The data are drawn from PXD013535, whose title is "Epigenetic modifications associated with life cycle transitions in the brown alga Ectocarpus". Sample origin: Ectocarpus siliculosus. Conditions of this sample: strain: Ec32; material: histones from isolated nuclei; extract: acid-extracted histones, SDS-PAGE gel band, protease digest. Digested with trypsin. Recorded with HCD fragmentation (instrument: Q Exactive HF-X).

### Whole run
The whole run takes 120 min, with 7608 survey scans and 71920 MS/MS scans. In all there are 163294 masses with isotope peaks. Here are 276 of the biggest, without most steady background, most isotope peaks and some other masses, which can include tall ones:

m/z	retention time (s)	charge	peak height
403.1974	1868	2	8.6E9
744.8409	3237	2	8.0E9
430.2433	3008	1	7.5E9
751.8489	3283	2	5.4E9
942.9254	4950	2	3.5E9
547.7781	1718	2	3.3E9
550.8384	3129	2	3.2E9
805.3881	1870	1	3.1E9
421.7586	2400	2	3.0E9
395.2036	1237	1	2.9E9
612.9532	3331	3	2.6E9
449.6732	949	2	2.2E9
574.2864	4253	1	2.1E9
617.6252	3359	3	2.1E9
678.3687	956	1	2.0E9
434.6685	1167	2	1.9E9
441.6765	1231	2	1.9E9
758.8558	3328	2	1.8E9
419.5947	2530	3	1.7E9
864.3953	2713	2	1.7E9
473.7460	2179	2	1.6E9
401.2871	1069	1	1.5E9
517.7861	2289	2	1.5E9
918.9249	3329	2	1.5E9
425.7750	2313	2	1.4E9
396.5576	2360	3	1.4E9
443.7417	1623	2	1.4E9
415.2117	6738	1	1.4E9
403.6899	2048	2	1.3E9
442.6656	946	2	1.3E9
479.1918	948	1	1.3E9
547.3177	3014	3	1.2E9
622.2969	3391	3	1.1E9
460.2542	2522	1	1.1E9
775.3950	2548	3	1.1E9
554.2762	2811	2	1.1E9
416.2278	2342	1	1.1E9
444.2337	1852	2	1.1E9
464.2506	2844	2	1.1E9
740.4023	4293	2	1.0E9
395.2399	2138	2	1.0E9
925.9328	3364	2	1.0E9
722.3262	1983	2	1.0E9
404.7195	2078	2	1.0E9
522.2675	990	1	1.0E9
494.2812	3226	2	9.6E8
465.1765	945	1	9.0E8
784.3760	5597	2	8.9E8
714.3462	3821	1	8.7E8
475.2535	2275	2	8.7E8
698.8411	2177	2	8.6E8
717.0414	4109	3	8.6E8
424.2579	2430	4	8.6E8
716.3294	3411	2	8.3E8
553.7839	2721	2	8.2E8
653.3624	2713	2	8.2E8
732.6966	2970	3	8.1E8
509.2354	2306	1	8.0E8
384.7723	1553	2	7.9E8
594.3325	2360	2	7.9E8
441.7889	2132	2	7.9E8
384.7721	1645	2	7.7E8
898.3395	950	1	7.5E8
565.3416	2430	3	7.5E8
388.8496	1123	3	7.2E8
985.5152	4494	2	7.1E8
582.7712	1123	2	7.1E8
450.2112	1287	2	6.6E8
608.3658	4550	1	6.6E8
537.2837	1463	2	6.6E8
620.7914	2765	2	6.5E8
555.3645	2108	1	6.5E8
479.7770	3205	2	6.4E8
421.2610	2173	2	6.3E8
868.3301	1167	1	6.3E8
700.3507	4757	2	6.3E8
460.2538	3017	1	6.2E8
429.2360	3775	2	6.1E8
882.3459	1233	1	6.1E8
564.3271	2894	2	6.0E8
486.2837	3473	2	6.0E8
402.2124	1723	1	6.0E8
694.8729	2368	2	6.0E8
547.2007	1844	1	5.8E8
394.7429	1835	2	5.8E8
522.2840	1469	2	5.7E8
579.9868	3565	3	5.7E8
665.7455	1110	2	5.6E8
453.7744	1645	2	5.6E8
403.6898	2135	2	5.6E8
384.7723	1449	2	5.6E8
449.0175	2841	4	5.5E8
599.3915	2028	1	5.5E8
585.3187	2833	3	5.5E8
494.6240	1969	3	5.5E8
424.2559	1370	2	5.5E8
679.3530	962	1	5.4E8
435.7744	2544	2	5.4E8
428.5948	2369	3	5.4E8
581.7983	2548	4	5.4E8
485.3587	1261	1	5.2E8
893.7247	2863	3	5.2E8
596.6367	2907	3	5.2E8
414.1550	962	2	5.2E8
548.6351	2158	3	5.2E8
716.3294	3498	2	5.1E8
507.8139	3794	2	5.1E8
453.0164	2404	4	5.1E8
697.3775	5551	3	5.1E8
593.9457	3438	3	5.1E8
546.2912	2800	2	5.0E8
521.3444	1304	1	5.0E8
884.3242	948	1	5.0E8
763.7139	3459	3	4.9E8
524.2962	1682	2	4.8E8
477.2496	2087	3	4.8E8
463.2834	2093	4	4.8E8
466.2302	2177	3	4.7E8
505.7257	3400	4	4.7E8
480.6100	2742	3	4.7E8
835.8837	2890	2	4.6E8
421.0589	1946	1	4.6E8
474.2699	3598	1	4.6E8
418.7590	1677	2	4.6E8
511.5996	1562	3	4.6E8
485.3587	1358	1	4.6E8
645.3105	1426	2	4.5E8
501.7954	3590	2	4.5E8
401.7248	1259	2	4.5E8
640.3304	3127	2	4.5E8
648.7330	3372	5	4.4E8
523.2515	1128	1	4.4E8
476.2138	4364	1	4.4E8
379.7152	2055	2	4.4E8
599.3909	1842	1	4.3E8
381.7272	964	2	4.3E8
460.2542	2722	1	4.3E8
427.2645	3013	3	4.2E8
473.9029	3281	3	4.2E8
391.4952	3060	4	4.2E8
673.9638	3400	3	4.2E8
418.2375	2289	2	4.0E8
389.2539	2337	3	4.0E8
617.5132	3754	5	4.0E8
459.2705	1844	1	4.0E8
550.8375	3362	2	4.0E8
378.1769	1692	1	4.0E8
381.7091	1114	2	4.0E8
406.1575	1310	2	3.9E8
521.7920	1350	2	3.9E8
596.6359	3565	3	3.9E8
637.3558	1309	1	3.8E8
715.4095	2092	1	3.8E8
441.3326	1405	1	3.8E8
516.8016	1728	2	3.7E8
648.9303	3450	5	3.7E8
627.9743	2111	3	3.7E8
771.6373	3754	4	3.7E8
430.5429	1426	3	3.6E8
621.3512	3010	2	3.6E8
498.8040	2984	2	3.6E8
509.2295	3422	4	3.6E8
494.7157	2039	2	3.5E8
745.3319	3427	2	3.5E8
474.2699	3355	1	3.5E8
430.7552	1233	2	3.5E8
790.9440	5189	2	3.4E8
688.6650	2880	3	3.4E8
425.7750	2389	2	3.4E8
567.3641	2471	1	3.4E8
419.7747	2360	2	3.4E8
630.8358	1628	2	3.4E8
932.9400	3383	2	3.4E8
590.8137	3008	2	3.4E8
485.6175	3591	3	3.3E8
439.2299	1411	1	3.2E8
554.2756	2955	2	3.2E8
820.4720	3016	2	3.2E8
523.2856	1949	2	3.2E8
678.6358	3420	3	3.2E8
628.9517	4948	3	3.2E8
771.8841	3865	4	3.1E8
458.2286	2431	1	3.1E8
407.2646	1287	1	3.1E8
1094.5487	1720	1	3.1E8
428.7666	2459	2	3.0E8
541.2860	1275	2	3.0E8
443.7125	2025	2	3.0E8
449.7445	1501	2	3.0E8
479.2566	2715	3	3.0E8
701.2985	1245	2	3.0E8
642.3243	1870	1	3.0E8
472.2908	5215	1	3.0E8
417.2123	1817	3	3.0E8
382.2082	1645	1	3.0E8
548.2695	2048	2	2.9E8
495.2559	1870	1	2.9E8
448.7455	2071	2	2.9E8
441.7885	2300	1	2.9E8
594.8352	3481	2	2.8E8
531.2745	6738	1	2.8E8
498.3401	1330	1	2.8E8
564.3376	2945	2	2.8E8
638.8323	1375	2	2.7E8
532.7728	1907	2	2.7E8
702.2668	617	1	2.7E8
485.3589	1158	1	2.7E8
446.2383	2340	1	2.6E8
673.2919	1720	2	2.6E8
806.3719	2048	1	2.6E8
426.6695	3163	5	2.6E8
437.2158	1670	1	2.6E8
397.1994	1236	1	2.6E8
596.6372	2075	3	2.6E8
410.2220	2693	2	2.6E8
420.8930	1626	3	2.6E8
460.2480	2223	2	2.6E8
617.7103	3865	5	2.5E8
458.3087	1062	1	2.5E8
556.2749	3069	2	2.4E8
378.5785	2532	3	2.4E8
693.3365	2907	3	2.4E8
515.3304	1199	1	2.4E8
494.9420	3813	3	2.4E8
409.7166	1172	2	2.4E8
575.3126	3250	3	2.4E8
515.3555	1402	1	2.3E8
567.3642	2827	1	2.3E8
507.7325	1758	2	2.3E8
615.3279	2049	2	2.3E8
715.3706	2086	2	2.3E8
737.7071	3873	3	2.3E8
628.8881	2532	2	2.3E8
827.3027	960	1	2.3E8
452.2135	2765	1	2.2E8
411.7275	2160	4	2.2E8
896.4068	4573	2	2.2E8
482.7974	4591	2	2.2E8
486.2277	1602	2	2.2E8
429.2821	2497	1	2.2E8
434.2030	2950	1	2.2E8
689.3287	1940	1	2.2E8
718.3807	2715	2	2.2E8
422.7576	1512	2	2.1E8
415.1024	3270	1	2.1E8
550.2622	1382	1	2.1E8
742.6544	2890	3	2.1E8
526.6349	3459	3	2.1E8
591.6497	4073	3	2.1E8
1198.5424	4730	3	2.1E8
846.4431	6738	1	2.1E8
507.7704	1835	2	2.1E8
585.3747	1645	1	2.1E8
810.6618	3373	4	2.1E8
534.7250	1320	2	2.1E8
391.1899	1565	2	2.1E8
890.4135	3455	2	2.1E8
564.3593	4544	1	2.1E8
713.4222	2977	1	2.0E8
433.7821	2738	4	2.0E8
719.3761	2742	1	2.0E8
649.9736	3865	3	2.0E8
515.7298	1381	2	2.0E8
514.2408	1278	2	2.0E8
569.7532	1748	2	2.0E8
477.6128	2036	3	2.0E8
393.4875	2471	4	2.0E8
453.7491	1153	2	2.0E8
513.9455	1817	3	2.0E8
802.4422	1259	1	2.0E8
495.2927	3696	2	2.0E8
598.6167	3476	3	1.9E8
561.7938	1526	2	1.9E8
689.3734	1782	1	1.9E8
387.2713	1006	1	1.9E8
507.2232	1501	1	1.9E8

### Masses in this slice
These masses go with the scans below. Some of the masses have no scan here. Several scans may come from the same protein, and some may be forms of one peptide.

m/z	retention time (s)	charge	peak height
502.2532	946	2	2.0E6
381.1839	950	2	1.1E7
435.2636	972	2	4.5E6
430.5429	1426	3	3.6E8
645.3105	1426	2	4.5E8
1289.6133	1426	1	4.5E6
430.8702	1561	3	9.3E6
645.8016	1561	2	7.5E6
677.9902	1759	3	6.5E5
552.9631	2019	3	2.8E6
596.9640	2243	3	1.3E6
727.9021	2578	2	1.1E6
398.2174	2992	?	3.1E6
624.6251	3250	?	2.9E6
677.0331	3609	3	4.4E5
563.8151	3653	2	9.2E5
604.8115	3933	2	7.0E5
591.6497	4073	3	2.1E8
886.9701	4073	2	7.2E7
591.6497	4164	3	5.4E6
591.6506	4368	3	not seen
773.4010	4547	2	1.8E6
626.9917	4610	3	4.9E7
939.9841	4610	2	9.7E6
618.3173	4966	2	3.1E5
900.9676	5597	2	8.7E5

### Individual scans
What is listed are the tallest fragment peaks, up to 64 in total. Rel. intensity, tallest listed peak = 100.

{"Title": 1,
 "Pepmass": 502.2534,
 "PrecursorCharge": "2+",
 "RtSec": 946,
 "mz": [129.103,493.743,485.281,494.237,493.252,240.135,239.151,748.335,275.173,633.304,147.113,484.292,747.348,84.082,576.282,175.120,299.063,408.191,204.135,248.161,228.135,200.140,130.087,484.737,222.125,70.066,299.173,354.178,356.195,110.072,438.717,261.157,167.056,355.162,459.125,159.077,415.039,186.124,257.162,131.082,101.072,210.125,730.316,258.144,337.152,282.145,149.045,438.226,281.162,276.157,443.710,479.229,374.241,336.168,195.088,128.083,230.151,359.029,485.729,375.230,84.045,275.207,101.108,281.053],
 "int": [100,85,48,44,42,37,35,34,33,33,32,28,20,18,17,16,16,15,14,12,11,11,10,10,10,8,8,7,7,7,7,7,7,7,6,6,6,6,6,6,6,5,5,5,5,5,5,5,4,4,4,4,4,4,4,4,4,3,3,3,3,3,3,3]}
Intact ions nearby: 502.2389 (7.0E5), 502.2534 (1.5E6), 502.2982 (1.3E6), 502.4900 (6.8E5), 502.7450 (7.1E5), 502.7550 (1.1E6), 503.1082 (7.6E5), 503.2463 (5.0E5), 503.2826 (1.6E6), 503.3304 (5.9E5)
Call: QKNGPAC(+57.02)TK
Estimated confidence: very high, 99%
Other candidates: -
From: Extrinsic protein in photosystem II (Esi_0099_0089, D8LUC2)
Labelled peaks:
129.10	y1-H2O
493.74	precursor-NH3++
493.25	precursor-H2O++
240.14	b2-NH3
239.15	b2-H2O
633.30	y6
147.11	y1
747.35	y7
84.08	imm K-NH3
576.28	y5
408.19	y3
248.16	y2
130.09	y1-NH3
70.07	imm P
354.18	b3-NH3
257.16	b2
101.07	a1
730.32	y7-NH3
438.23	y8++
479.23	y4
230.15	y2-H2O
84.05	imm Q-NH3
101.11	imm K

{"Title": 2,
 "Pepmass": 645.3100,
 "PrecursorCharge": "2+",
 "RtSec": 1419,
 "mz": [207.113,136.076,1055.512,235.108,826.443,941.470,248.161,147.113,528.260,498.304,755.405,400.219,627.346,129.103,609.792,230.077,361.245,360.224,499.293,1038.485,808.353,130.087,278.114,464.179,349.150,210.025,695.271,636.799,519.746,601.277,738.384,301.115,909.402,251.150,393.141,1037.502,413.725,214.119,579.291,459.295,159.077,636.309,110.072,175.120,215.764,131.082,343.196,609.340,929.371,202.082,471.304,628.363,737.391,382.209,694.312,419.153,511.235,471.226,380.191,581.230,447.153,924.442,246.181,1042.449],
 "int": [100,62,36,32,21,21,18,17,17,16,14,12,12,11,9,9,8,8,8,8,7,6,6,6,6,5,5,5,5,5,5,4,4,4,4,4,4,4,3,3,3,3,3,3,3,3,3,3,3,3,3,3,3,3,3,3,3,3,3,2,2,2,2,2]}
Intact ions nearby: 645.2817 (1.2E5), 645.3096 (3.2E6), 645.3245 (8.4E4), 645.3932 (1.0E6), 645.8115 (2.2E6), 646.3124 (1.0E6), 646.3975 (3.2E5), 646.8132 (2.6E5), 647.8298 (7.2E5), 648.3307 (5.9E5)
Call: AYNDAQEHLTK
Estimated confidence: very high, 99%
Other candidates: -
From: Extrinsic protein in photosystem II (Esi_0099_0089, D8LUC2)
Labelled peaks:
207.11	a2
136.08	imm Y
1055.51	y9
235.11	b2
826.44	y7
941.47	y8
248.16	y2
147.11	y1
528.26	y9++
498.30	y4
755.41	y6
627.35	y5
129.10	y1-H2O
609.79	y10++
230.08	ND internal
361.25	y3
1038.49	y9-NH3
130.09	y1-NH3
278.11	YN internal
464.18	b4
349.15	b3
636.80	precursor-NH3++
519.75	y9-NH3++
601.28	y10-NH3++
738.38	y6-NH3
301.12	NDA internal
251.15	HL internal
393.14	YND internal
1037.50	y9-H2O
413.73	y7++
636.31	precursor-H2O++
110.07	imm H
609.34	y5-H2O
929.37	b8
202.08	ND-CO internal
737.39	y6-H2O
380.19	EHL internal
447.15	b4-NH3
924.44	y8-NH3

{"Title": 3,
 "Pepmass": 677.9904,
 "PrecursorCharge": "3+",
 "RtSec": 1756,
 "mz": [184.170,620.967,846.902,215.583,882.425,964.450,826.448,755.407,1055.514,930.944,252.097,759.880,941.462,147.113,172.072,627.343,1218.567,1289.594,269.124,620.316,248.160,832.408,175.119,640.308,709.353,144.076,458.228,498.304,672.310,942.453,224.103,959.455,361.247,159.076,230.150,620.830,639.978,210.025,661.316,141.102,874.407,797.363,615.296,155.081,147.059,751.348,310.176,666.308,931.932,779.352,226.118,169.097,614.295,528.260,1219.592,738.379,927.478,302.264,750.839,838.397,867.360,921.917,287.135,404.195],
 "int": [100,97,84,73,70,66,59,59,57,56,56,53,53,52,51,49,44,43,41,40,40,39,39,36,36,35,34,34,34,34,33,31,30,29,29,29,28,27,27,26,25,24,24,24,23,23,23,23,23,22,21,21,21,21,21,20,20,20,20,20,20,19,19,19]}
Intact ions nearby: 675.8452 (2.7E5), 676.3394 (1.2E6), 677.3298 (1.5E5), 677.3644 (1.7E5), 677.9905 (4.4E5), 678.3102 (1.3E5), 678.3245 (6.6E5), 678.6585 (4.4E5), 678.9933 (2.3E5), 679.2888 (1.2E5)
Compared with scan 2, this peptide measures about 742.34 Da heavier. Shared peaks include that scan's y3, y4, y5, y6, y7, y8, y9 and y9++.
Call: NGPAC(+57.02)TK(+14.02)AYNDAQEHLTK
Estimated confidence: very high, 99%
Other candidates: -
From: Extrinsic protein in photosystem II (Esi_0099_0089, D8LUC2)
Labelled peaks:
620.97	y16+++
846.90	y14++
882.43	y15++
826.45	y7
755.41	y6
1055.51	y9
930.94	y16++
252.10	b3-NH3
941.46	y8
147.11	y1
172.07	b2
627.34	y5
1218.57	y10
1289.59	y11
269.12	b3
248.16	y2
640.31	y17+++ isotope
144.08	a2
498.30	y4
672.31	precursor-NH3+++
959.46	y17++
361.25	y3
230.15	y2-H2O
639.98	y17+++
141.10	PA-CO internal
797.36	b8-NH3
155.08	GP internal
226.12	GPA internal
169.10	PA internal
528.26	y9++
738.38	y6-NH3
838.40	y14-NH3++
404.20	C(+57.02)TK(+14.02) internal

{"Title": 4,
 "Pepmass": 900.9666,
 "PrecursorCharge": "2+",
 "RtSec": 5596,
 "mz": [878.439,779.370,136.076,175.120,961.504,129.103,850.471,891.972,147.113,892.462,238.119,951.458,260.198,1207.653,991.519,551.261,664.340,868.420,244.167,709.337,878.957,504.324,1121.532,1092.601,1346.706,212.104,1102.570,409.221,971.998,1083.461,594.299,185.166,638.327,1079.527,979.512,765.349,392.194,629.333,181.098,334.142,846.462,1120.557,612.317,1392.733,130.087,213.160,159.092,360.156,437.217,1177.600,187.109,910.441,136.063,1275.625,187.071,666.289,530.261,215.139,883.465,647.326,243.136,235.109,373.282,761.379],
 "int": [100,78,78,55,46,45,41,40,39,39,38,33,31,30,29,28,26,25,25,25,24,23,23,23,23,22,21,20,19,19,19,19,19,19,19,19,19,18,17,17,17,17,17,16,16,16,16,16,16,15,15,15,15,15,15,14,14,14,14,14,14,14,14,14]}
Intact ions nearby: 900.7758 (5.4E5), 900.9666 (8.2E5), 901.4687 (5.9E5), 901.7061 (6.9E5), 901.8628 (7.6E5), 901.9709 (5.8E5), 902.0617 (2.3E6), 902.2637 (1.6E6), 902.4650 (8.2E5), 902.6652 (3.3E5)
Call: (+27.99)-VFYRDIEQLTVYAR
Estimated confidence: moderate, 80%
Other candidates: -
From: Extrinsic protein in photosystem II (Esi_0099_0089, D8LUC2), if the peptide is right
Labelled peaks:
136.08	imm Y
175.12	y1
961.50	y8-H2O
850.47	y7
891.97	precursor-H2O++
892.46	precursor-NH3++
951.46	b7
1207.65	y10
709.34	b5
1092.60	y9
1346.71	y11-NH3
409.22	y3
594.30	b4
638.33	b10-H2O++
1079.53	b8
979.51	y8
392.19	y3-NH3
1392.73	b11
1275.63	b10-H2O
647.33	b10++

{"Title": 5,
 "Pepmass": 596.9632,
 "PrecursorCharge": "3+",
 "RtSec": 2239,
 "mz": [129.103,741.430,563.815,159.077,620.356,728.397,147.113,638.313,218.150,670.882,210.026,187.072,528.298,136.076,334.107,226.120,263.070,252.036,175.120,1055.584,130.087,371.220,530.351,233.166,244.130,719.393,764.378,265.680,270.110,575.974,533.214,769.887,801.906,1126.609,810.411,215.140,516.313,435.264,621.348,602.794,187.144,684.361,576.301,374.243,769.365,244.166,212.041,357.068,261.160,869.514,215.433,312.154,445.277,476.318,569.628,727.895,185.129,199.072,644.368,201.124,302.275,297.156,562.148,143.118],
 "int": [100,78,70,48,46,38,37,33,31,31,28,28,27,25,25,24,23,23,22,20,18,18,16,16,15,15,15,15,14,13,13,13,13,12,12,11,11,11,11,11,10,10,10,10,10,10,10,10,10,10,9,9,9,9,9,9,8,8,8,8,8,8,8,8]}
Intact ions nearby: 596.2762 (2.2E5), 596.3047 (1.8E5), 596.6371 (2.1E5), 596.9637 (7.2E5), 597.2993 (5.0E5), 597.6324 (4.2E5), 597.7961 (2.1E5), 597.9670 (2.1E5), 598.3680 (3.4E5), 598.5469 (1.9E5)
Call: DAM(+15.99)N(+0.98)TLAADKPQAAGVAK
Estimated confidence: very high, 99%
Other candidates: -
From: Extrinsic protein in photosystem II (Esi_0099_0089, D8LUC2)
Labelled peaks:
129.10	y1-H2O
741.43	y8
563.82	y12++
159.08	a2
620.36	y13++
728.40	y15++
147.11	y1
218.15	y2
670.88	y14++
187.07	b2
528.30	y11++
334.11	b3
226.12	PQ internal
263.07	M(+15.99)N(+0.98) internal
1055.58	y11
130.09	y1-NH3
371.22	y8++
244.13	DK internal
719.39	y15-H2O++
270.11	b3-CH4SO
801.91	y16++
1126.61	y12
215.14	TL internal
516.31	y6
435.26	y9++
187.14	TL-CO internal
374.24	y4
869.51	y9
445.28	y5
185.13	LA internal
644.37	y7
201.12	y2-NH3
297.16	PQA internal

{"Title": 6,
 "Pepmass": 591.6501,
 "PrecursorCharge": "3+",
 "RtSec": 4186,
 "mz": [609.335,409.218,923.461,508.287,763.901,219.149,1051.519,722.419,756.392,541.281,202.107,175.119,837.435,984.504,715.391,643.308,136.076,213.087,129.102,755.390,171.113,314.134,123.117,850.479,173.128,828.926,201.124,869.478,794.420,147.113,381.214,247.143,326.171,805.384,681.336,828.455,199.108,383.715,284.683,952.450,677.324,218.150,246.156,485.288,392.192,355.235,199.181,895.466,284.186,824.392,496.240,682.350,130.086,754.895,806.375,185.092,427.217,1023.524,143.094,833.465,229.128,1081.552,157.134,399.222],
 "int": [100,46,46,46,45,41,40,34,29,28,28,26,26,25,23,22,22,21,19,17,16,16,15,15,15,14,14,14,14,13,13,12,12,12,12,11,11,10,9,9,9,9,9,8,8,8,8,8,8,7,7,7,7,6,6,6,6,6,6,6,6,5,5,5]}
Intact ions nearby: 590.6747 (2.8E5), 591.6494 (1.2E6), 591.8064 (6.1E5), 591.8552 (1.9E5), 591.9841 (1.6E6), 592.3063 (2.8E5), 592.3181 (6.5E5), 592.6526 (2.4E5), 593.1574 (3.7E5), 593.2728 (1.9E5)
Call: VFYRDIEQLTVYAR
Estimated confidence: very high, 99%
Other candidates: -
From: Extrinsic protein in photosystem II (Esi_0099_0089, D8LUC2)
Labelled peaks:
609.34	y5
409.22	y3
923.46	b7
508.29	y4
763.90	y12++
219.15	a2
1051.52	b8
722.42	y6
175.12	y1
837.44	y13++
136.08	imm Y
755.39	b12-H2O++
850.48	y7
173.13	TV-CO internal
828.93	y13-NH3++
201.12	TV internal
794.42	b6
247.14	b2
681.34	b5
246.16	y2
895.47	a7
754.90	y12-H2O++
1023.52	a8
229.13	y2-NH3
Another precursor seems to contribute: TPDLLFDYAK (2+), giving y1 147.11, b2 199.11, y2 218.15, b3 314.13, y3 381.21, b4 427.22, y4 496.24, y5 643.31, y6 756.39, y7 869.48, y8 984.50, y9 1081.55

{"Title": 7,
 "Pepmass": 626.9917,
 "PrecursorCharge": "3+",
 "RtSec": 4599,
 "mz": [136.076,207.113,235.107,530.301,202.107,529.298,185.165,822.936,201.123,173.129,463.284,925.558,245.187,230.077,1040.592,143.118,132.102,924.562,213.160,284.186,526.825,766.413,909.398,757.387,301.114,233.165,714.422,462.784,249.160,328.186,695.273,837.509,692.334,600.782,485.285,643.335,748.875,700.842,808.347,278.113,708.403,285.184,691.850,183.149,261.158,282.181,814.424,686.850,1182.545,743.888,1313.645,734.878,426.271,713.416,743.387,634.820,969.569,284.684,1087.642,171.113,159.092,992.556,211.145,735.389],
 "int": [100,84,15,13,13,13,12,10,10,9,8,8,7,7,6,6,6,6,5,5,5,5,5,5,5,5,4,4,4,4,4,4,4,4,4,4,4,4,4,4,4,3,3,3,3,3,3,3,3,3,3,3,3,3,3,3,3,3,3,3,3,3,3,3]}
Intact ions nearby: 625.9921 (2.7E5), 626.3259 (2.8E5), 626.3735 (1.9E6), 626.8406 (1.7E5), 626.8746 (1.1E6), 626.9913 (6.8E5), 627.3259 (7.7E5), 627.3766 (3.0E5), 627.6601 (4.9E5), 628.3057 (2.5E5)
Against scan 2, the neutral mass is about 589.35 Da heavier. The peaks in common include scan 2's b2. Shifted by that mass, divided by the ion's charge: scan 2's y2 to 837.51 (y7 here), y4 to 1087.64 (y9 here), y7++ to 708.40 (y12++ here), y9++ to 822.94 (y14++ here).
Call: AYNDAQEHLTKYLSLI
Estimated confidence: high, 90%
Other candidates: -
From: Extrinsic protein in photosystem II (Esi_0099_0089, D8LUC2)
Labelled peaks:
136.08	imm Y
207.11	a2
235.11	b2
822.94	y14++
201.12	LS internal
173.13	LS-CO internal
245.19	y2
230.08	ND internal
132.10	y1
301.11	NDA internal
837.51	y7
278.11	YN internal
708.40	y12++
814.42	y14-NH3++
1087.64	y9

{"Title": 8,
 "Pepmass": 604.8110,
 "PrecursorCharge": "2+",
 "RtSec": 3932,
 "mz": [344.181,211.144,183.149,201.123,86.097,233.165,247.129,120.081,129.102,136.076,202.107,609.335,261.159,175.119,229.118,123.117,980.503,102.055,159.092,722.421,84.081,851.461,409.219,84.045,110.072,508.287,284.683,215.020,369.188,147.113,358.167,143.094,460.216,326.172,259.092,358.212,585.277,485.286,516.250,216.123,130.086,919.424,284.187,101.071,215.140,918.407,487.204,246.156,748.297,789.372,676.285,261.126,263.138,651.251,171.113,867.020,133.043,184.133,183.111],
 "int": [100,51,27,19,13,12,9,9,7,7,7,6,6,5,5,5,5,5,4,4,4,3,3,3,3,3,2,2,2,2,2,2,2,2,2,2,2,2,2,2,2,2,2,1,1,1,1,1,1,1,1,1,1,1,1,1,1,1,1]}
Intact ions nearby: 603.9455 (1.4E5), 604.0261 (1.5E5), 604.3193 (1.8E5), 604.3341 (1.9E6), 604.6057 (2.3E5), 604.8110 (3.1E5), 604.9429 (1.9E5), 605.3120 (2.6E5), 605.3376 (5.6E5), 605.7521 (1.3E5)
Compared with scan 6, the neutral mass is about 564.32 Da lighter. Shared peaks include scan 6's y1, y2, y3, y4, y5 and y6. Moved by the same mass: that scan's b8 to 487.20 (b4 here).
Call: DIEQ(+0.98)LTVYAR
Estimated confidence: very high, 98%
Other candidates: -
From: Extrinsic protein in photosystem II (Esi_0099_0089, D8LUC2)
Labelled peaks:
344.18	Q(+0.98)LT internal
201.12	a2
86.10	imm L/I
136.08	imm Y
609.34	y5
175.12	y1
229.12	b2
980.50	y8
102.06	imm E
722.42	y6
851.46	y7
409.22	y3
84.05	imm E-H2O
508.29	y4
326.17	Q(+0.98)LT-H2O internal
487.20	b4
246.16	y2

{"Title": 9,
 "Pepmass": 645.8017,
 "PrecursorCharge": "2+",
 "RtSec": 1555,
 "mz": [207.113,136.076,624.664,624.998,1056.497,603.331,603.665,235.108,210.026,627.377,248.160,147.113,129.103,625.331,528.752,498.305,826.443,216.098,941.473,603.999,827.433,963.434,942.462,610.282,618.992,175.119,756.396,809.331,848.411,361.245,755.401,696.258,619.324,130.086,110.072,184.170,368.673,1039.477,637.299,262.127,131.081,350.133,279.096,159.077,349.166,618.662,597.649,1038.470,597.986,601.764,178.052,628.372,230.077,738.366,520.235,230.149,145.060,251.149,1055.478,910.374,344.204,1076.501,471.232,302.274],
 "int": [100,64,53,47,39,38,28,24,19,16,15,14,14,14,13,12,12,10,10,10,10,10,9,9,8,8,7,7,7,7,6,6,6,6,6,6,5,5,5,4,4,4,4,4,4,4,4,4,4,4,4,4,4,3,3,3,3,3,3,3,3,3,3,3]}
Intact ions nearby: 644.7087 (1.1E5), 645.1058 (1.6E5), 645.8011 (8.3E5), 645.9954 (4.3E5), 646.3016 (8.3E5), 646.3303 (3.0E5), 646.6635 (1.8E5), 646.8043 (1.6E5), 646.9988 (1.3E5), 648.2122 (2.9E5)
Relative to scan 2, this peptide measures about 0.98 Da heavier. Shared peaks include scan 2's b2, y1, y2, y3, y4, y6, y7 and y8. Moved by the same mass, divided by the ion's charge: that scan's b3 to 350.13, y9 to 1056.50, y9++ to 528.75, y10++ to 610.28.
Call: AYN(+0.98)DAQEHLTK
Estimated confidence: very high, 98%
Other candidates: -
From: Extrinsic protein in photosystem II (Esi_0099_0089, D8LUC2)
Labelled peaks:
207.11	a2
136.08	imm Y
1056.50	y9
235.11	b2
248.16	y2
147.11	y1
129.10	y1-H2O
528.75	y9++
498.31	y4
826.44	y7
941.47	y8
610.28	y10++
361.25	y3
755.40	y6
130.09	y1-NH3
110.07	imm H
1039.48	y9-NH3
350.13	b3
279.10	YN(+0.98) internal
601.76	y10-NH3++
520.24	y9-NH3++
230.15	y2-H2O
251.15	HL internal

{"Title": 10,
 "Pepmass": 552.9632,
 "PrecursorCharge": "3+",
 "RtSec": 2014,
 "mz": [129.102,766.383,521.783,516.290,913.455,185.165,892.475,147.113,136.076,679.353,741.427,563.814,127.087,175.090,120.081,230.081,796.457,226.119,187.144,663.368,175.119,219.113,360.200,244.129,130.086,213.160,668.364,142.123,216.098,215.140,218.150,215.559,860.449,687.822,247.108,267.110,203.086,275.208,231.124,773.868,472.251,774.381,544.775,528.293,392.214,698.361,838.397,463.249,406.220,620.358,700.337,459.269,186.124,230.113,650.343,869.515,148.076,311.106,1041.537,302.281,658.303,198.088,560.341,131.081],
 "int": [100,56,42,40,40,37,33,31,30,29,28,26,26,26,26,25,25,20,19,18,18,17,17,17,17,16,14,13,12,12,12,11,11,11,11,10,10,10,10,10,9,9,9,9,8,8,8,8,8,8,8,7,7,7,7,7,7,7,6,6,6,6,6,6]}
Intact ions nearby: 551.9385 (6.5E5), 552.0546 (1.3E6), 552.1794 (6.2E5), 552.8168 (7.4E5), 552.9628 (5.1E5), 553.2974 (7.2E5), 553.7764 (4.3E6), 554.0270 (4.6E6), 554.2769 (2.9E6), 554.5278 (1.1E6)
Against scan 5, this peptide measures about 132.00 Da lighter. The peaks in common include that scan's y1, y2, y8, y9, y11++, y12++ and y13++.
Call: AMNTLAADKPQAAGVAK
Estimated confidence: very high, 99%
Other candidates: -
From: Extrinsic protein in photosystem II (Esi_0099_0089, D8LUC2)
Labelled peaks:
129.10	y1-H2O
147.11	y1
741.43	y8
563.81	y12++
175.09	a2
130.09	y1-NH3
218.15	y2
203.09	b2
528.29	y11++
620.36	y13++
869.52	y9

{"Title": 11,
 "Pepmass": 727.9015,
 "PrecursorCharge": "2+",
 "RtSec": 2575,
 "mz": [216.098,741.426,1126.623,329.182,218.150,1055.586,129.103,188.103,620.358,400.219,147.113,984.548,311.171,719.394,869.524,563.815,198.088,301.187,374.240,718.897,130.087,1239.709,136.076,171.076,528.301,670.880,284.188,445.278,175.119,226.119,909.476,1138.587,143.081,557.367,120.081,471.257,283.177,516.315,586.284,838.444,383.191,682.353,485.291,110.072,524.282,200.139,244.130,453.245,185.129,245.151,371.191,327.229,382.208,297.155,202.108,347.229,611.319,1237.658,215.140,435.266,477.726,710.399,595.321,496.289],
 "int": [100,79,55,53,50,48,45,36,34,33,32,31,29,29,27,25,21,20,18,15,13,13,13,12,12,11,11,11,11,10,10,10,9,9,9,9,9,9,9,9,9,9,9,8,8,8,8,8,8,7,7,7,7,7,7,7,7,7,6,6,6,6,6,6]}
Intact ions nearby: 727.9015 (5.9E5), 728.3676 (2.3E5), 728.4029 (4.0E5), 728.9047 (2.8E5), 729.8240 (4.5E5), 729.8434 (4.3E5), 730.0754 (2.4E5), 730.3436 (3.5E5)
Relative to scan 10, this peptide measures about 202.08 Da lighter. Recurring here: that scan's y1, y2, y8, y9, y11++, y12++ and y13++.
Call: NTLAADKPQAAGVAK
Estimated confidence: very high, 99%
Other candidates: -
From: Extrinsic protein in photosystem II (Esi_0099_0089, D8LUC2)
Labelled peaks:
216.10	b2
741.43	y8
1126.62	y12
329.18	b3
218.15	y2
1055.59	y11
129.10	y1-H2O
188.10	a2
620.36	y13++
400.22	b4
147.11	y1
984.55	y10
311.17	b3-H2O
719.39	precursor-NH3++
869.52	y9
563.82	y12++
198.09	b2-H2O
301.19	a3
374.24	y4
718.90	precursor-H2O++
130.09	y1-NH3
1239.71	y13
528.30	y11++
670.88	y14++
445.28	y5
226.12	PQ internal
1138.59	b12
143.08	AA internal
471.26	b5
516.32	y6
586.28	b6
383.19	b4-NH3
524.28	PQAAGV internal
200.14	y2-H2O
244.13	DK internal
453.25	b5-H2O
185.13	LA internal
371.19	LAAD internal
382.21	b4-H2O
297.16	PQA internal
1237.66	b13
215.14	TL internal
435.27	y9++

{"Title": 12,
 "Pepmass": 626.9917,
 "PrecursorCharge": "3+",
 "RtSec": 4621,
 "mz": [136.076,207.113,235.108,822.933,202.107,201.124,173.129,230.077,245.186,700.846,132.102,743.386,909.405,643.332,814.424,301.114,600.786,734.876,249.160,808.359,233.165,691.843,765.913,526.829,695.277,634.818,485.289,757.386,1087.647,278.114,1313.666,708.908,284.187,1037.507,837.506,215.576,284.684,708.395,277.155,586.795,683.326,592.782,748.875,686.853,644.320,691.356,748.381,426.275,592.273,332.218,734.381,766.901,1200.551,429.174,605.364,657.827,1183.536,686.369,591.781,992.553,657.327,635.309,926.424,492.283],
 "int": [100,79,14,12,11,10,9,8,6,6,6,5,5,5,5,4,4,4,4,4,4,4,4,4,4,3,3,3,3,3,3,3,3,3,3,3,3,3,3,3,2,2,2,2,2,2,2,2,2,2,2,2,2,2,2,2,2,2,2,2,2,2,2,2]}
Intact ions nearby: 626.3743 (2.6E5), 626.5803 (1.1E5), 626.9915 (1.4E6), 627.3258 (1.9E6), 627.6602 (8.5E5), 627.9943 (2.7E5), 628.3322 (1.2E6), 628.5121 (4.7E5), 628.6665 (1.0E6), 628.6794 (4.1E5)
The same precursor as scan 7 and at about the same time. The peaks in common include scan 7's b2, y1, y2, y7, y9, y12++ and y14++.
Call: AYNDAQEHLTKYLSLI
Estimated confidence: very high, 99%
Other candidates: -
From: Extrinsic protein in photosystem II (Esi_0099_0089, D8LUC2)
Labelled peaks:
136.08	imm Y
207.11	a2
235.11	b2
822.93	y14++
201.12	LS internal
173.13	LS-CO internal
230.08	ND internal
245.19	y2
132.10	y1
814.42	y14-NH3++
301.11	NDA internal
249.16	YL-CO internal
765.91	y13++
1087.65	y9
278.11	YN internal
837.51	y7
708.40	y12++
277.16	YL internal
332.22	y3
429.17	NDAQ internal
492.28	KYLS internal

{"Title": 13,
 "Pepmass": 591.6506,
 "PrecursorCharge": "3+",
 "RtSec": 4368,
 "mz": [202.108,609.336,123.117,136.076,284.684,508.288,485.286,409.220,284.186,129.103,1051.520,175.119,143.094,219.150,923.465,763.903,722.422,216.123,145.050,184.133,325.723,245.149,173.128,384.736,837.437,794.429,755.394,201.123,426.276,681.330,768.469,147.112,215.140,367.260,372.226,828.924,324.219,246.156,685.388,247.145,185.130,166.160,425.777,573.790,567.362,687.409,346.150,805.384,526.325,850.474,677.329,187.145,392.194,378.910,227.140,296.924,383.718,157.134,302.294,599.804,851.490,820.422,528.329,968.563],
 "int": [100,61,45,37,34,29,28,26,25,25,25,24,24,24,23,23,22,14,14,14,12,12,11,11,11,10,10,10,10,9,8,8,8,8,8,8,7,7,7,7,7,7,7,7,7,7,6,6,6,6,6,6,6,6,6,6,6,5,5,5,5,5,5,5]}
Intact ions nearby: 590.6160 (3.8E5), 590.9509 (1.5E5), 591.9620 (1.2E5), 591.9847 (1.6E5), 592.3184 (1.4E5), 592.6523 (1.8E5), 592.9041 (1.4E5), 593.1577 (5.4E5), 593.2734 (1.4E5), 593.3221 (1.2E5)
Same precursor as scan 6, but 3 min later. Recurring here: scan 6's y2, y3, y4, y5, y6, y7, y12++ and y13++.
Call: VFYRDIEQLTVYAR
Estimated confidence: very high, 99%
Other candidates: -
From: Extrinsic protein in photosystem II (Esi_0099_0089, D8LUC2)
Labelled peaks:
609.34	y5
136.08	imm Y
508.29	y4
409.22	y3
1051.52	b8
175.12	y1
219.15	a2
923.47	b7
763.90	y12++
722.42	y6
837.44	y13++
755.39	b12-H2O++
681.33	b5
828.92	y13-NH3++
246.16	y2
247.15	b2
850.47	y7
392.19	b3-H2O

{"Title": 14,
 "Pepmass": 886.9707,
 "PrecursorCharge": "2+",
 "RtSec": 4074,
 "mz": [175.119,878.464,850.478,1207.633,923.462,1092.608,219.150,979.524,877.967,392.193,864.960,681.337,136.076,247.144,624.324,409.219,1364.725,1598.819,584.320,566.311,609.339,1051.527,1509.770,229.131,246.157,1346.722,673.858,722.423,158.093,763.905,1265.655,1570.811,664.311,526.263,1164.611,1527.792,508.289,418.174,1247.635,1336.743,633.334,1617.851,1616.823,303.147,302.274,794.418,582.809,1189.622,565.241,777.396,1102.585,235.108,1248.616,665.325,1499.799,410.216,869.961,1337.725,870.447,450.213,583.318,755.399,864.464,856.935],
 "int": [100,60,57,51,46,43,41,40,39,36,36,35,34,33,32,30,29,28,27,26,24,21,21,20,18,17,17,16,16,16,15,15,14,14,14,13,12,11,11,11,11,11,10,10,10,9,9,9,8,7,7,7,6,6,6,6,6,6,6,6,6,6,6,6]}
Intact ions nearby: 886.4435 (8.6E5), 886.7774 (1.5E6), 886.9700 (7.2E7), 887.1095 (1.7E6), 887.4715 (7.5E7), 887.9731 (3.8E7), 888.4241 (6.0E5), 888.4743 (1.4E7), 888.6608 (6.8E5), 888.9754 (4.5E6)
Same neutral mass as scan 6, in a different charge state, but 2 min earlier. The peaks in common include that scan's y1, y2, y3, y4, y5, y6, y7 and y12++.
Call: VFYRDIEQLTVYAR
Estimated confidence: very high, 99%
Other candidates: -
From: Extrinsic protein in photosystem II (Esi_0099_0089, D8LUC2)
Labelled peaks:
175.12	y1
878.46	precursor-NH3++
850.48	y7
1207.63	y10
923.46	b7
1092.61	y9
219.15	a2
979.52	y8
877.97	precursor-H2O++
392.19	b3-H2O
681.34	b5
136.08	imm Y
247.14	b2
624.32	b10-H2O++
409.22	y3
1364.73	b11
1598.82	b13
566.31	b4
609.34	y5
1051.53	b8
1509.77	b12-H2O
229.13	b2-H2O
246.16	y2
1346.72	b11-H2O
673.86	b11-H2O++
722.42	y6
158.09	y1-NH3
763.91	y12++
1265.66	b10
664.31	b5-NH3
526.26	b8++
1164.61	b9
1527.79	b12
508.29	y4
1247.64	b10-H2O
633.33	b10++
794.42	b6
582.81	b9++
1189.62	y10-H2O
777.40	b6-NH3
235.11	YA internal
1248.62	b10-NH3
1499.80	a12
755.40	b12-H2O++

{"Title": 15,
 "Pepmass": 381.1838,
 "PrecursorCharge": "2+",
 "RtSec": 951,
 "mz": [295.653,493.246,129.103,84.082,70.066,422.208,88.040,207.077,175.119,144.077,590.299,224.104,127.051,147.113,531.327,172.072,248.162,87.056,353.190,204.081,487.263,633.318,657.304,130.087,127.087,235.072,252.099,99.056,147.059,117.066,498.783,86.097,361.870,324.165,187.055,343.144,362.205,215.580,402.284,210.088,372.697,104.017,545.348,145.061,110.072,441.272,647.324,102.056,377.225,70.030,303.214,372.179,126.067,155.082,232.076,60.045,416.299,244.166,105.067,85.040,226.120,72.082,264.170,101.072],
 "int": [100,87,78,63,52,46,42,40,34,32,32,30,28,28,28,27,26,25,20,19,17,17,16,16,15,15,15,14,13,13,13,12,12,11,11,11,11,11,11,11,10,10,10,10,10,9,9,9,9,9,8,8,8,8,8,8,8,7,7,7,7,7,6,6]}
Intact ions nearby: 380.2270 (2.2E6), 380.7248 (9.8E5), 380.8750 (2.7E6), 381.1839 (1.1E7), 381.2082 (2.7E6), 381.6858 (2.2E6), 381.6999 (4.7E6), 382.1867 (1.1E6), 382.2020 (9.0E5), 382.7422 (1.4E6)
Compared with scan 3, the neutral mass is about 1270.60 Da lighter. The peaks in common include that scan's b2, y1 and y2. Shifted by that mass, divided by the ion's charge: that scan's y16++ to 295.65 (y5++ here), y17++ to 324.17 (y6++ here).
Call: NGPAC(+71.04)TK
Estimated confidence: high, 90%
Other candidates: -
From: Extrinsic protein in photosystem II (Esi_0099_0089, D8LUC2)
Labelled peaks:
295.65	y5++
493.25	y4
129.10	y1-H2O
84.08	imm K-NH3
70.07	imm P
422.21	y3
144.08	a2
590.30	y5
147.11	y1
172.07	b2
248.16	y2
87.06	a1
130.09	y1-NH3
252.10	b3-NH3
324.17	y6++
343.14	PAC(+71.04) internal
647.32	y6
372.18	precursor-H2O++
226.12	GPA internal

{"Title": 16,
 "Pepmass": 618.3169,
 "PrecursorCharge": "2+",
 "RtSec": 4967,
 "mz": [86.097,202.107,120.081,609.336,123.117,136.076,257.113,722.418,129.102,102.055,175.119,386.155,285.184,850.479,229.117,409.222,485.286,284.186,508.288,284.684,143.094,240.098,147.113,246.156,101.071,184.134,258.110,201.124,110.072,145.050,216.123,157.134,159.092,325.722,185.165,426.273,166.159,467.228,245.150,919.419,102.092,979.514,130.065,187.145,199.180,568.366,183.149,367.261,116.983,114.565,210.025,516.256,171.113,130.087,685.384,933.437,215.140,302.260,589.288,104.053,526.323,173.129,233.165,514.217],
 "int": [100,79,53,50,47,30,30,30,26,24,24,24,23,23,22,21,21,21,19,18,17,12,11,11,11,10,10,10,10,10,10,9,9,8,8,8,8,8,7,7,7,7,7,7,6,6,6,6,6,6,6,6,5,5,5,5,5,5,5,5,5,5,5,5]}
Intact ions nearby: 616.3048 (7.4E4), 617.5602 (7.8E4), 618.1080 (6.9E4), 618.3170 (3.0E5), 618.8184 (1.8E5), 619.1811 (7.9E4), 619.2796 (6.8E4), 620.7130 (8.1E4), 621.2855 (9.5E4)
Compared with scan 8, the neutral mass is about 27.01 Da heavier. The peaks in common include that scan's y1, y2, y3, y4, y5 and y6. Shifted by that mass: scan 8's b4 to 514.22.
Call: (+27.99)-DIEQLTVYAR
Estimated confidence: high, 85%
Other candidates: -
From: Extrinsic protein in photosystem II (Esi_0099_0089, D8LUC2)
Labelled peaks:
86.10	imm L/I
609.34	y5
136.08	imm Y
257.11	b2
722.42	y6
102.06	imm E
175.12	y1
386.16	b3
850.48	y7
229.12	a2
409.22	y3
508.29	y4
246.16	y2
101.07	imm Q
979.51	y8
514.22	b4

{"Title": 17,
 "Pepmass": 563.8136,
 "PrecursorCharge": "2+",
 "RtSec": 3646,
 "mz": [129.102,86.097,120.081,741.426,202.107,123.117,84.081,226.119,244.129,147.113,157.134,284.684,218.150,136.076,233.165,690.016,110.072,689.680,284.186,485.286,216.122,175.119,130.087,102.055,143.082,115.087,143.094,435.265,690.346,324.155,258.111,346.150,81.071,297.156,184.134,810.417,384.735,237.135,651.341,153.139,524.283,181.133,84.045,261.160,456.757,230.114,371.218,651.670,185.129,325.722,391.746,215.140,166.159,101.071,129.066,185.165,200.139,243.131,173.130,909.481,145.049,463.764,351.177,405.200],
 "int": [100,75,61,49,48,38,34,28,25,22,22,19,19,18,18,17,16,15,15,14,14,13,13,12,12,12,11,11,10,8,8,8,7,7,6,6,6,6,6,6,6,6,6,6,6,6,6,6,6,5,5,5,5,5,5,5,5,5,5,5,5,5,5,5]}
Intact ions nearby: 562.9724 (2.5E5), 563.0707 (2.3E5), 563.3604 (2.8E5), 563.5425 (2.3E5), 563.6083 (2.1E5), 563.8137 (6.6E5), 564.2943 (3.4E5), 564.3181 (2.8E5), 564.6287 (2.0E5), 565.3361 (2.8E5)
Compared with scan 11, the neutral mass is about 328.18 Da lighter. Recurring here: scan 11's y1, y2, y8 and y9++. Moved by the same mass: that scan's b5 to 143.08 (b2 here), b6 to 258.11 (b3 here), b12 to 810.42 (b9 here), b13 to 909.48 (b10 here).
Call: AADKPQAAGVAK
Estimated confidence: very high, 99%
Other candidates: -
From: Extrinsic protein in photosystem II (Esi_0099_0089, D8LUC2)
Labelled peaks:
129.10	y1-H2O
741.43	y8
84.08	imm K-NH3
147.11	y1
218.15	y2
130.09	y1-NH3
143.08	b2
115.09	a2
435.27	y9++
258.11	b3
297.16	b6-H2O++
810.42	b9
84.05	imm Q-NH3
230.11	a3
371.22	y8++
101.07	imm Q
200.14	y2-H2O
909.48	b10

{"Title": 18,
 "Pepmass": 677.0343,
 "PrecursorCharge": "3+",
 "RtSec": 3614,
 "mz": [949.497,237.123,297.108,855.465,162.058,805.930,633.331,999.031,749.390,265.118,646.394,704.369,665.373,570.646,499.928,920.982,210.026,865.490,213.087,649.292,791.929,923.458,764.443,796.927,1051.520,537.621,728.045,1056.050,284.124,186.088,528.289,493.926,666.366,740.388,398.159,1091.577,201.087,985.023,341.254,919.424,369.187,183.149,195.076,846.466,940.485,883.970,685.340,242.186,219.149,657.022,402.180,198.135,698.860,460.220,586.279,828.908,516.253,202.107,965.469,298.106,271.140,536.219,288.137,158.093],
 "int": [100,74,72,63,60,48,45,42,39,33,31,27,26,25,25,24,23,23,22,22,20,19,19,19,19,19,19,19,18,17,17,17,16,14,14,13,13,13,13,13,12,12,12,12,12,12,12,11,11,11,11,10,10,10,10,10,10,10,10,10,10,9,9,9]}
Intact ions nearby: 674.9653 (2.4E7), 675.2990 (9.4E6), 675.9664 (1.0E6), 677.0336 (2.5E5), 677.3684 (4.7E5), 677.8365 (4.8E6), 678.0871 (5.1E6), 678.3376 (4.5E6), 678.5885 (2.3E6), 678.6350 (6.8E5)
Against scan 13, the neutral mass is about 256.15 Da heavier. The peaks in common include that scan's b7 and b8. Moved by the same mass: scan 13's y3 to 665.37 (y5 here), y4 to 764.44 (y6 here), y5 to 865.49 (y7 here).
Call: VFYRDIEQLTVYARQK
Estimated confidence: high, 90%
Other candidates: -
From: Extrinsic protein in photosystem II (Esi_0099_0089, D8LUC2)
Labelled peaks:
633.33	b10++
665.37	y5
865.49	y7
923.46	b7
764.44	y6
1051.52	b8
666.37	y11-NH3++
219.15	a2

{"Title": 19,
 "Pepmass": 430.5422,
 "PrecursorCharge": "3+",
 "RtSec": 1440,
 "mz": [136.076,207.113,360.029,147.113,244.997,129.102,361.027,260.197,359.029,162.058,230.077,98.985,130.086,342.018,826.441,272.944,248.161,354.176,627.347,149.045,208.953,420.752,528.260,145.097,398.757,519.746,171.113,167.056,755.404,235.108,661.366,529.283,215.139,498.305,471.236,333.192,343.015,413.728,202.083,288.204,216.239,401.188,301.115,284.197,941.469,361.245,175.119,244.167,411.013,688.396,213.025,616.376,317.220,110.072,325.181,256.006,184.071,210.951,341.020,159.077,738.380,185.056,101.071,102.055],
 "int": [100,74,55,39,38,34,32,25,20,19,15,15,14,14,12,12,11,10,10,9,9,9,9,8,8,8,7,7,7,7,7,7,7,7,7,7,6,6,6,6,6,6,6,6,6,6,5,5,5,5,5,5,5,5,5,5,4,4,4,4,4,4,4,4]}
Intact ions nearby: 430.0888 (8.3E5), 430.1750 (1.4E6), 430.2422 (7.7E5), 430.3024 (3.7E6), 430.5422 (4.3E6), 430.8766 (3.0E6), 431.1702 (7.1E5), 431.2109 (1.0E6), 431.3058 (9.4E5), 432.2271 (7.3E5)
Same neutral mass as scan 2, at another charge and at about the same time. Recurring here: scan 2's y3, y4, y5, y6, y7, y7++, y8 and y9++.
Call: AYNDAQEHLTK
Estimated confidence: very high, 99%
Other candidates: -
From: Extrinsic protein in photosystem II (Esi_0099_0089, D8LUC2)
Labelled peaks:
136.08	imm Y
207.11	a2
147.11	y1
129.10	y1-H2O
230.08	ND internal
130.09	y1-NH3
826.44	y7
248.16	y2
627.35	y5
528.26	y9++
519.75	y9-NH3++
755.40	y6
235.11	b2
215.14	LT internal
498.31	y4
471.24	y8++
413.73	y7++
202.08	ND-CO internal
301.12	NDA internal
941.47	y8
361.25	y3
110.07	imm H
738.38	y6-NH3
101.07	imm Q
102.06	imm E

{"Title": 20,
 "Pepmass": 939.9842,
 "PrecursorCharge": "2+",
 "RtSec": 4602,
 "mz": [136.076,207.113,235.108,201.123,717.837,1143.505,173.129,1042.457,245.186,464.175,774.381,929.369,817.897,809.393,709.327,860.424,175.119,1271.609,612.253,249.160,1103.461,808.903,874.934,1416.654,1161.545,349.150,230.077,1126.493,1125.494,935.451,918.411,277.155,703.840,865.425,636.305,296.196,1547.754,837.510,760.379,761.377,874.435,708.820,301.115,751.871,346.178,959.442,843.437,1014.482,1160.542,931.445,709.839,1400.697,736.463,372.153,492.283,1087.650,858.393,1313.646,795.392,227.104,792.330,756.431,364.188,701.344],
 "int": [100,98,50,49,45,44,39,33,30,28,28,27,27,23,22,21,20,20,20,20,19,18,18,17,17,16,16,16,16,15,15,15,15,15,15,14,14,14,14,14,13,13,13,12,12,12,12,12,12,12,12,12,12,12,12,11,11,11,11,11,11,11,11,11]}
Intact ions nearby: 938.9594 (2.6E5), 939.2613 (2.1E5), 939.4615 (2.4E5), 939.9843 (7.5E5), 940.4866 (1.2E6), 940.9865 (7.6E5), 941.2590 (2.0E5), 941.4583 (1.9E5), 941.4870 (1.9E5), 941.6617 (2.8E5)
Same neutral mass as scan 7, at another charge and at about the same time. The peaks in common include scan 7's b2, y2, y7 and y9.
Call: AYNDAQEHLTKYLSLI
Estimated confidence: very high, 99%
Other candidates: -
From: Extrinsic protein in photosystem II (Esi_0099_0089, D8LUC2)
Labelled peaks:
136.08	imm Y
207.11	a2
235.11	b2
201.12	LS internal
717.84	b12++
1143.51	b10
173.13	LS-CO internal
1042.46	b9
245.19	y2
464.18	b4
774.38	b13++
929.37	b8
817.90	b14++
809.39	b14-NH3++
709.33	b12-NH3++
1271.61	b11
249.16	YL-CO internal
874.93	b15++ isotope
1416.65	b12-H2O
349.15	b3
230.08	ND internal
1126.49	b10-NH3
1125.49	b10-H2O
277.16	YL internal
865.43	b15-H2O++
636.31	b11++
1547.75	b13
837.51	y7
874.44	b15++
301.12	NDA internal
346.18	YLS-H2O internal
736.46	y6
492.28	KYLS internal
1087.65	y9
364.19	YLS internal

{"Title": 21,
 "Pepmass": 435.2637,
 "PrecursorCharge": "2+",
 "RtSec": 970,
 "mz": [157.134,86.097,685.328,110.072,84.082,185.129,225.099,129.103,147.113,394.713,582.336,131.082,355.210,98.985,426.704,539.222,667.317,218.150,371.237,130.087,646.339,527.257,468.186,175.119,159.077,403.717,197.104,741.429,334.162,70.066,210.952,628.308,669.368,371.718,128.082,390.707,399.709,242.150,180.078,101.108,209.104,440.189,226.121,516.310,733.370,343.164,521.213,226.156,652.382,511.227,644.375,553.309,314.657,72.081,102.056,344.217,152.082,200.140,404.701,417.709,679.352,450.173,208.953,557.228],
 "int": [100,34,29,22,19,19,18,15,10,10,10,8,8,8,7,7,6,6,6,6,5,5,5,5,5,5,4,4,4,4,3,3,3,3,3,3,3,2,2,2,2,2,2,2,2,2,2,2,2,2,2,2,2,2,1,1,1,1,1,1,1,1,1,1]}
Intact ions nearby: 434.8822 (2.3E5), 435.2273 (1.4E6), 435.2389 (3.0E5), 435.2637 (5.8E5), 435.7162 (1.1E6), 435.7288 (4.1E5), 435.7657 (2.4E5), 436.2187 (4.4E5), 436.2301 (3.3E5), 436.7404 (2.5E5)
Relative to scan 17, the neutral mass is about 257.10 Da lighter. Recurring here: that scan's y1, y2 and y8. Shifted by that mass: that scan's b9 to 553.31 (b6 here), b10 to 652.38 (b7 here).
Call: KPQAAGVAK
Estimated confidence: high, 90%
Other candidates: -
From: Extrinsic protein in photosystem II (Esi_0099_0089, D8LUC2)
Labelled peaks:
84.08	imm K-NH3
129.10	y1-H2O
147.11	y1
218.15	y2
130.09	y1-NH3
741.43	y8
70.07	imm P
101.11	a1
516.31	y6
226.16	b2
652.38	b7
644.38	y7
553.31	b6
72.08	imm V
200.14	y2-H2O

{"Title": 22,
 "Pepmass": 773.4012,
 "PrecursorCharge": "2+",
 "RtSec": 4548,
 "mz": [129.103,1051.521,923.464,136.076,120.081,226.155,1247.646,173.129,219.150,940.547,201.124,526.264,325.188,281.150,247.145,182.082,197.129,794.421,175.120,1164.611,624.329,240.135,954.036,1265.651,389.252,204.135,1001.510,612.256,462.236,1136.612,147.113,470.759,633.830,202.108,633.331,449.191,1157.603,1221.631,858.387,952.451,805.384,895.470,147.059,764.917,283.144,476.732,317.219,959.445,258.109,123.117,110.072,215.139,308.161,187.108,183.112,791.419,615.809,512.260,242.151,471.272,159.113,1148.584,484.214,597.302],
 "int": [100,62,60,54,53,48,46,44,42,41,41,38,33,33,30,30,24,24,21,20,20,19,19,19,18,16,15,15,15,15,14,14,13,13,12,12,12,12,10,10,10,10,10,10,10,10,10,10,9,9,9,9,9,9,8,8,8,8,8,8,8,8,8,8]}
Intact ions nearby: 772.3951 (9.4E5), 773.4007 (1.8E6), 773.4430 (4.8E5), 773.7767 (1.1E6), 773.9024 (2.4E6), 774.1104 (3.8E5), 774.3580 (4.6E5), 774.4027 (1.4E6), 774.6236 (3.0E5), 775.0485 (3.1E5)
Against scan 14, this peptide measures about 227.14 Da lighter. The peaks in common include scan 14's b2, b6, b7, b8, b8++, b9, b10 and b10++. Shifted by that mass: scan 14's y3 to 182.08 (y1 here), y4 to 281.15 (y2 here).
Call: VFYRDIEQLTVY
Estimated confidence: very high, 99%
Other candidates: -
From: Extrinsic protein in photosystem II (Esi_0099_0089, D8LUC2)
Labelled peaks:
1051.52	b8
923.46	b7
136.08	imm Y
120.08	imm F
1247.65	b10-H2O
173.13	TV-CO internal
219.15	a2
201.12	TV internal
526.26	b8++
281.15	y2
247.15	b2
182.08	y1
197.13	LT-H2O internal
794.42	b6
1164.61	b9
624.33	b10-H2O++
1265.65	b10
462.24	b7++
1136.61	a9
633.83	b10++ isotope
633.33	b10++
895.47	a7
258.11	EQ internal
215.14	LT internal
183.11	TV-H2O internal
242.15	QL internal

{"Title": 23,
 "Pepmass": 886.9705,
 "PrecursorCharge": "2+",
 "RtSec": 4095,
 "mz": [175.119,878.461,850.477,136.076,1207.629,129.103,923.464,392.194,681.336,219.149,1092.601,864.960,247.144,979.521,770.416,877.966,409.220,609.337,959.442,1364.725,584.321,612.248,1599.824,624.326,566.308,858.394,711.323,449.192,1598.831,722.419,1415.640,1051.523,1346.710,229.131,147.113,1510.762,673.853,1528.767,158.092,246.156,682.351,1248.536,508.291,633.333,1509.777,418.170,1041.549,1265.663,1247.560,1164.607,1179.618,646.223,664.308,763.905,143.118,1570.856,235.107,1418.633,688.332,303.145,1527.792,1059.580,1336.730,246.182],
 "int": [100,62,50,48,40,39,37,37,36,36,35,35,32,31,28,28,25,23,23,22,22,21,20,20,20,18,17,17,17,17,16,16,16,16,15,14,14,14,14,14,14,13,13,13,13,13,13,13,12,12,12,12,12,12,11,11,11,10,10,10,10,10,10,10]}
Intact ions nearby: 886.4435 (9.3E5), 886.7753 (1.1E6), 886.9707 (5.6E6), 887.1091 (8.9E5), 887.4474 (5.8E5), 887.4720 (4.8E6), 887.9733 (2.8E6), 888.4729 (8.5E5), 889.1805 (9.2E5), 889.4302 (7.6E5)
The same precursor as scan 14 and at about the same time. The peaks in common include scan 14's y4, y5, y6, y7, y8, y9, y10 and y12++.
Call: VFYRDIEQLTVYAR
Estimated confidence: very high, 99%
Other candidates: -
From: Extrinsic protein in photosystem II (Esi_0099_0089, D8LUC2)
Labelled peaks:
175.12	y1
878.46	precursor-NH3++
850.48	y7
136.08	imm Y
1207.63	y10
923.46	b7
392.19	b3-H2O
681.34	b5
219.15	a2
1092.60	y9
247.14	b2
979.52	y8
877.97	precursor-H2O++
409.22	y3
609.34	y5
1364.73	b11
1599.82	b13 isotope
624.33	b10-H2O++
566.31	b4
1598.83	b13
722.42	y6
1051.52	b8
1346.71	b11-H2O
229.13	b2-H2O
1510.76	b12-NH3
673.85	b11-H2O++
158.09	y1-NH3
246.16	y2
508.29	y4
633.33	b10++
1509.78	b12-H2O
1265.66	b10
1164.61	b9
664.31	b5-NH3
763.91	y12++
235.11	YA internal
1527.79	b12
1336.73	a11

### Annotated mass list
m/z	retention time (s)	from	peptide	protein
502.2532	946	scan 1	QKNGPAC(+57.02)TK	Extrinsic protein in photosystem II (D8LUC2)
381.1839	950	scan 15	NGPAC(+71.04)TK	Extrinsic protein in photosystem II (D8LUC2)
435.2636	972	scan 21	KPQAAGVAK	Extrinsic protein in photosystem II (D8LUC2)
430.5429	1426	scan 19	AYNDAQEHLTK	Extrinsic protein in photosystem II (D8LUC2)
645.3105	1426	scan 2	AYNDAQEHLTK	Extrinsic protein in photosystem II (D8LUC2)
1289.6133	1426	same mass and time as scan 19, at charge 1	AYNDAQEHLTK	Extrinsic protein in photosystem II (D8LUC2)
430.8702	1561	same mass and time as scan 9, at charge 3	AYN(+0.98)DAQEHLTK	Extrinsic protein in photosystem II (D8LUC2)
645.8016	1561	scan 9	AYN(+0.98)DAQEHLTK	Extrinsic protein in photosystem II (D8LUC2)
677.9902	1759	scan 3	NGPAC(+57.02)TK(+14.02)AYNDAQEHLTK	Extrinsic protein in photosystem II (D8LUC2)
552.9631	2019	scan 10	AMNTLAADKPQAAGVAK	Extrinsic protein in photosystem II (D8LUC2)
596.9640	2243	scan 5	DAM(+15.99)N(+0.98)TLAADKPQAAGVAK	Extrinsic protein in photosystem II (D8LUC2)
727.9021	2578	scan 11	NTLAADKPQAAGVAK	Extrinsic protein in photosystem II (D8LUC2)
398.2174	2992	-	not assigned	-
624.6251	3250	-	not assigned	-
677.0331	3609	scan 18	VFYRDIEQLTVYARQK	Extrinsic protein in photosystem II (D8LUC2)
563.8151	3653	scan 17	AADKPQAAGVAK	Extrinsic protein in photosystem II (D8LUC2)
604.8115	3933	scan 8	DIEQ(+0.98)LTVYAR	Extrinsic protein in photosystem II (D8LUC2)
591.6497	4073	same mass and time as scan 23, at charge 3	VFYRDIEQLTVYAR	Extrinsic protein in photosystem II (D8LUC2)
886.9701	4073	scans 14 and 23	VFYRDIEQLTVYAR	Extrinsic protein in photosystem II (D8LUC2)
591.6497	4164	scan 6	VFYRDIEQLTVYAR	Extrinsic protein in photosystem II (D8LUC2)
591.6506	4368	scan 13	VFYRDIEQLTVYAR	Extrinsic protein in photosystem II (D8LUC2)
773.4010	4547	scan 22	VFYRDIEQLTVY	Extrinsic protein in photosystem II (D8LUC2)
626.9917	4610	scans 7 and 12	AYNDAQEHLTKYLSLI	Extrinsic protein in photosystem II (D8LUC2)
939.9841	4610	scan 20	AYNDAQEHLTKYLSLI	Extrinsic protein in photosystem II (D8LUC2)
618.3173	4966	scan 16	(+27.99)-DIEQLTVYAR	Extrinsic protein in photosystem II (D8LUC2)
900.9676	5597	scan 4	(+27.99)-VFYRDIEQLTVYAR (uncertain)	Extrinsic protein in photosystem II (D8LUC2), if the peptide is right

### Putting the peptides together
- Scans 1, 2, 3, 5, 6, 7, 8, 9, 10, 11, 12, 13, 14, 15, 16, 17, 18, 19, 20, 21, 22 and 23: 14 peptides of Extrinsic protein in photosystem II (Esi_0099_0089, D8LUC2). These scans cover residues 157-213 of its 213 residues. Scan 4 may belong here too.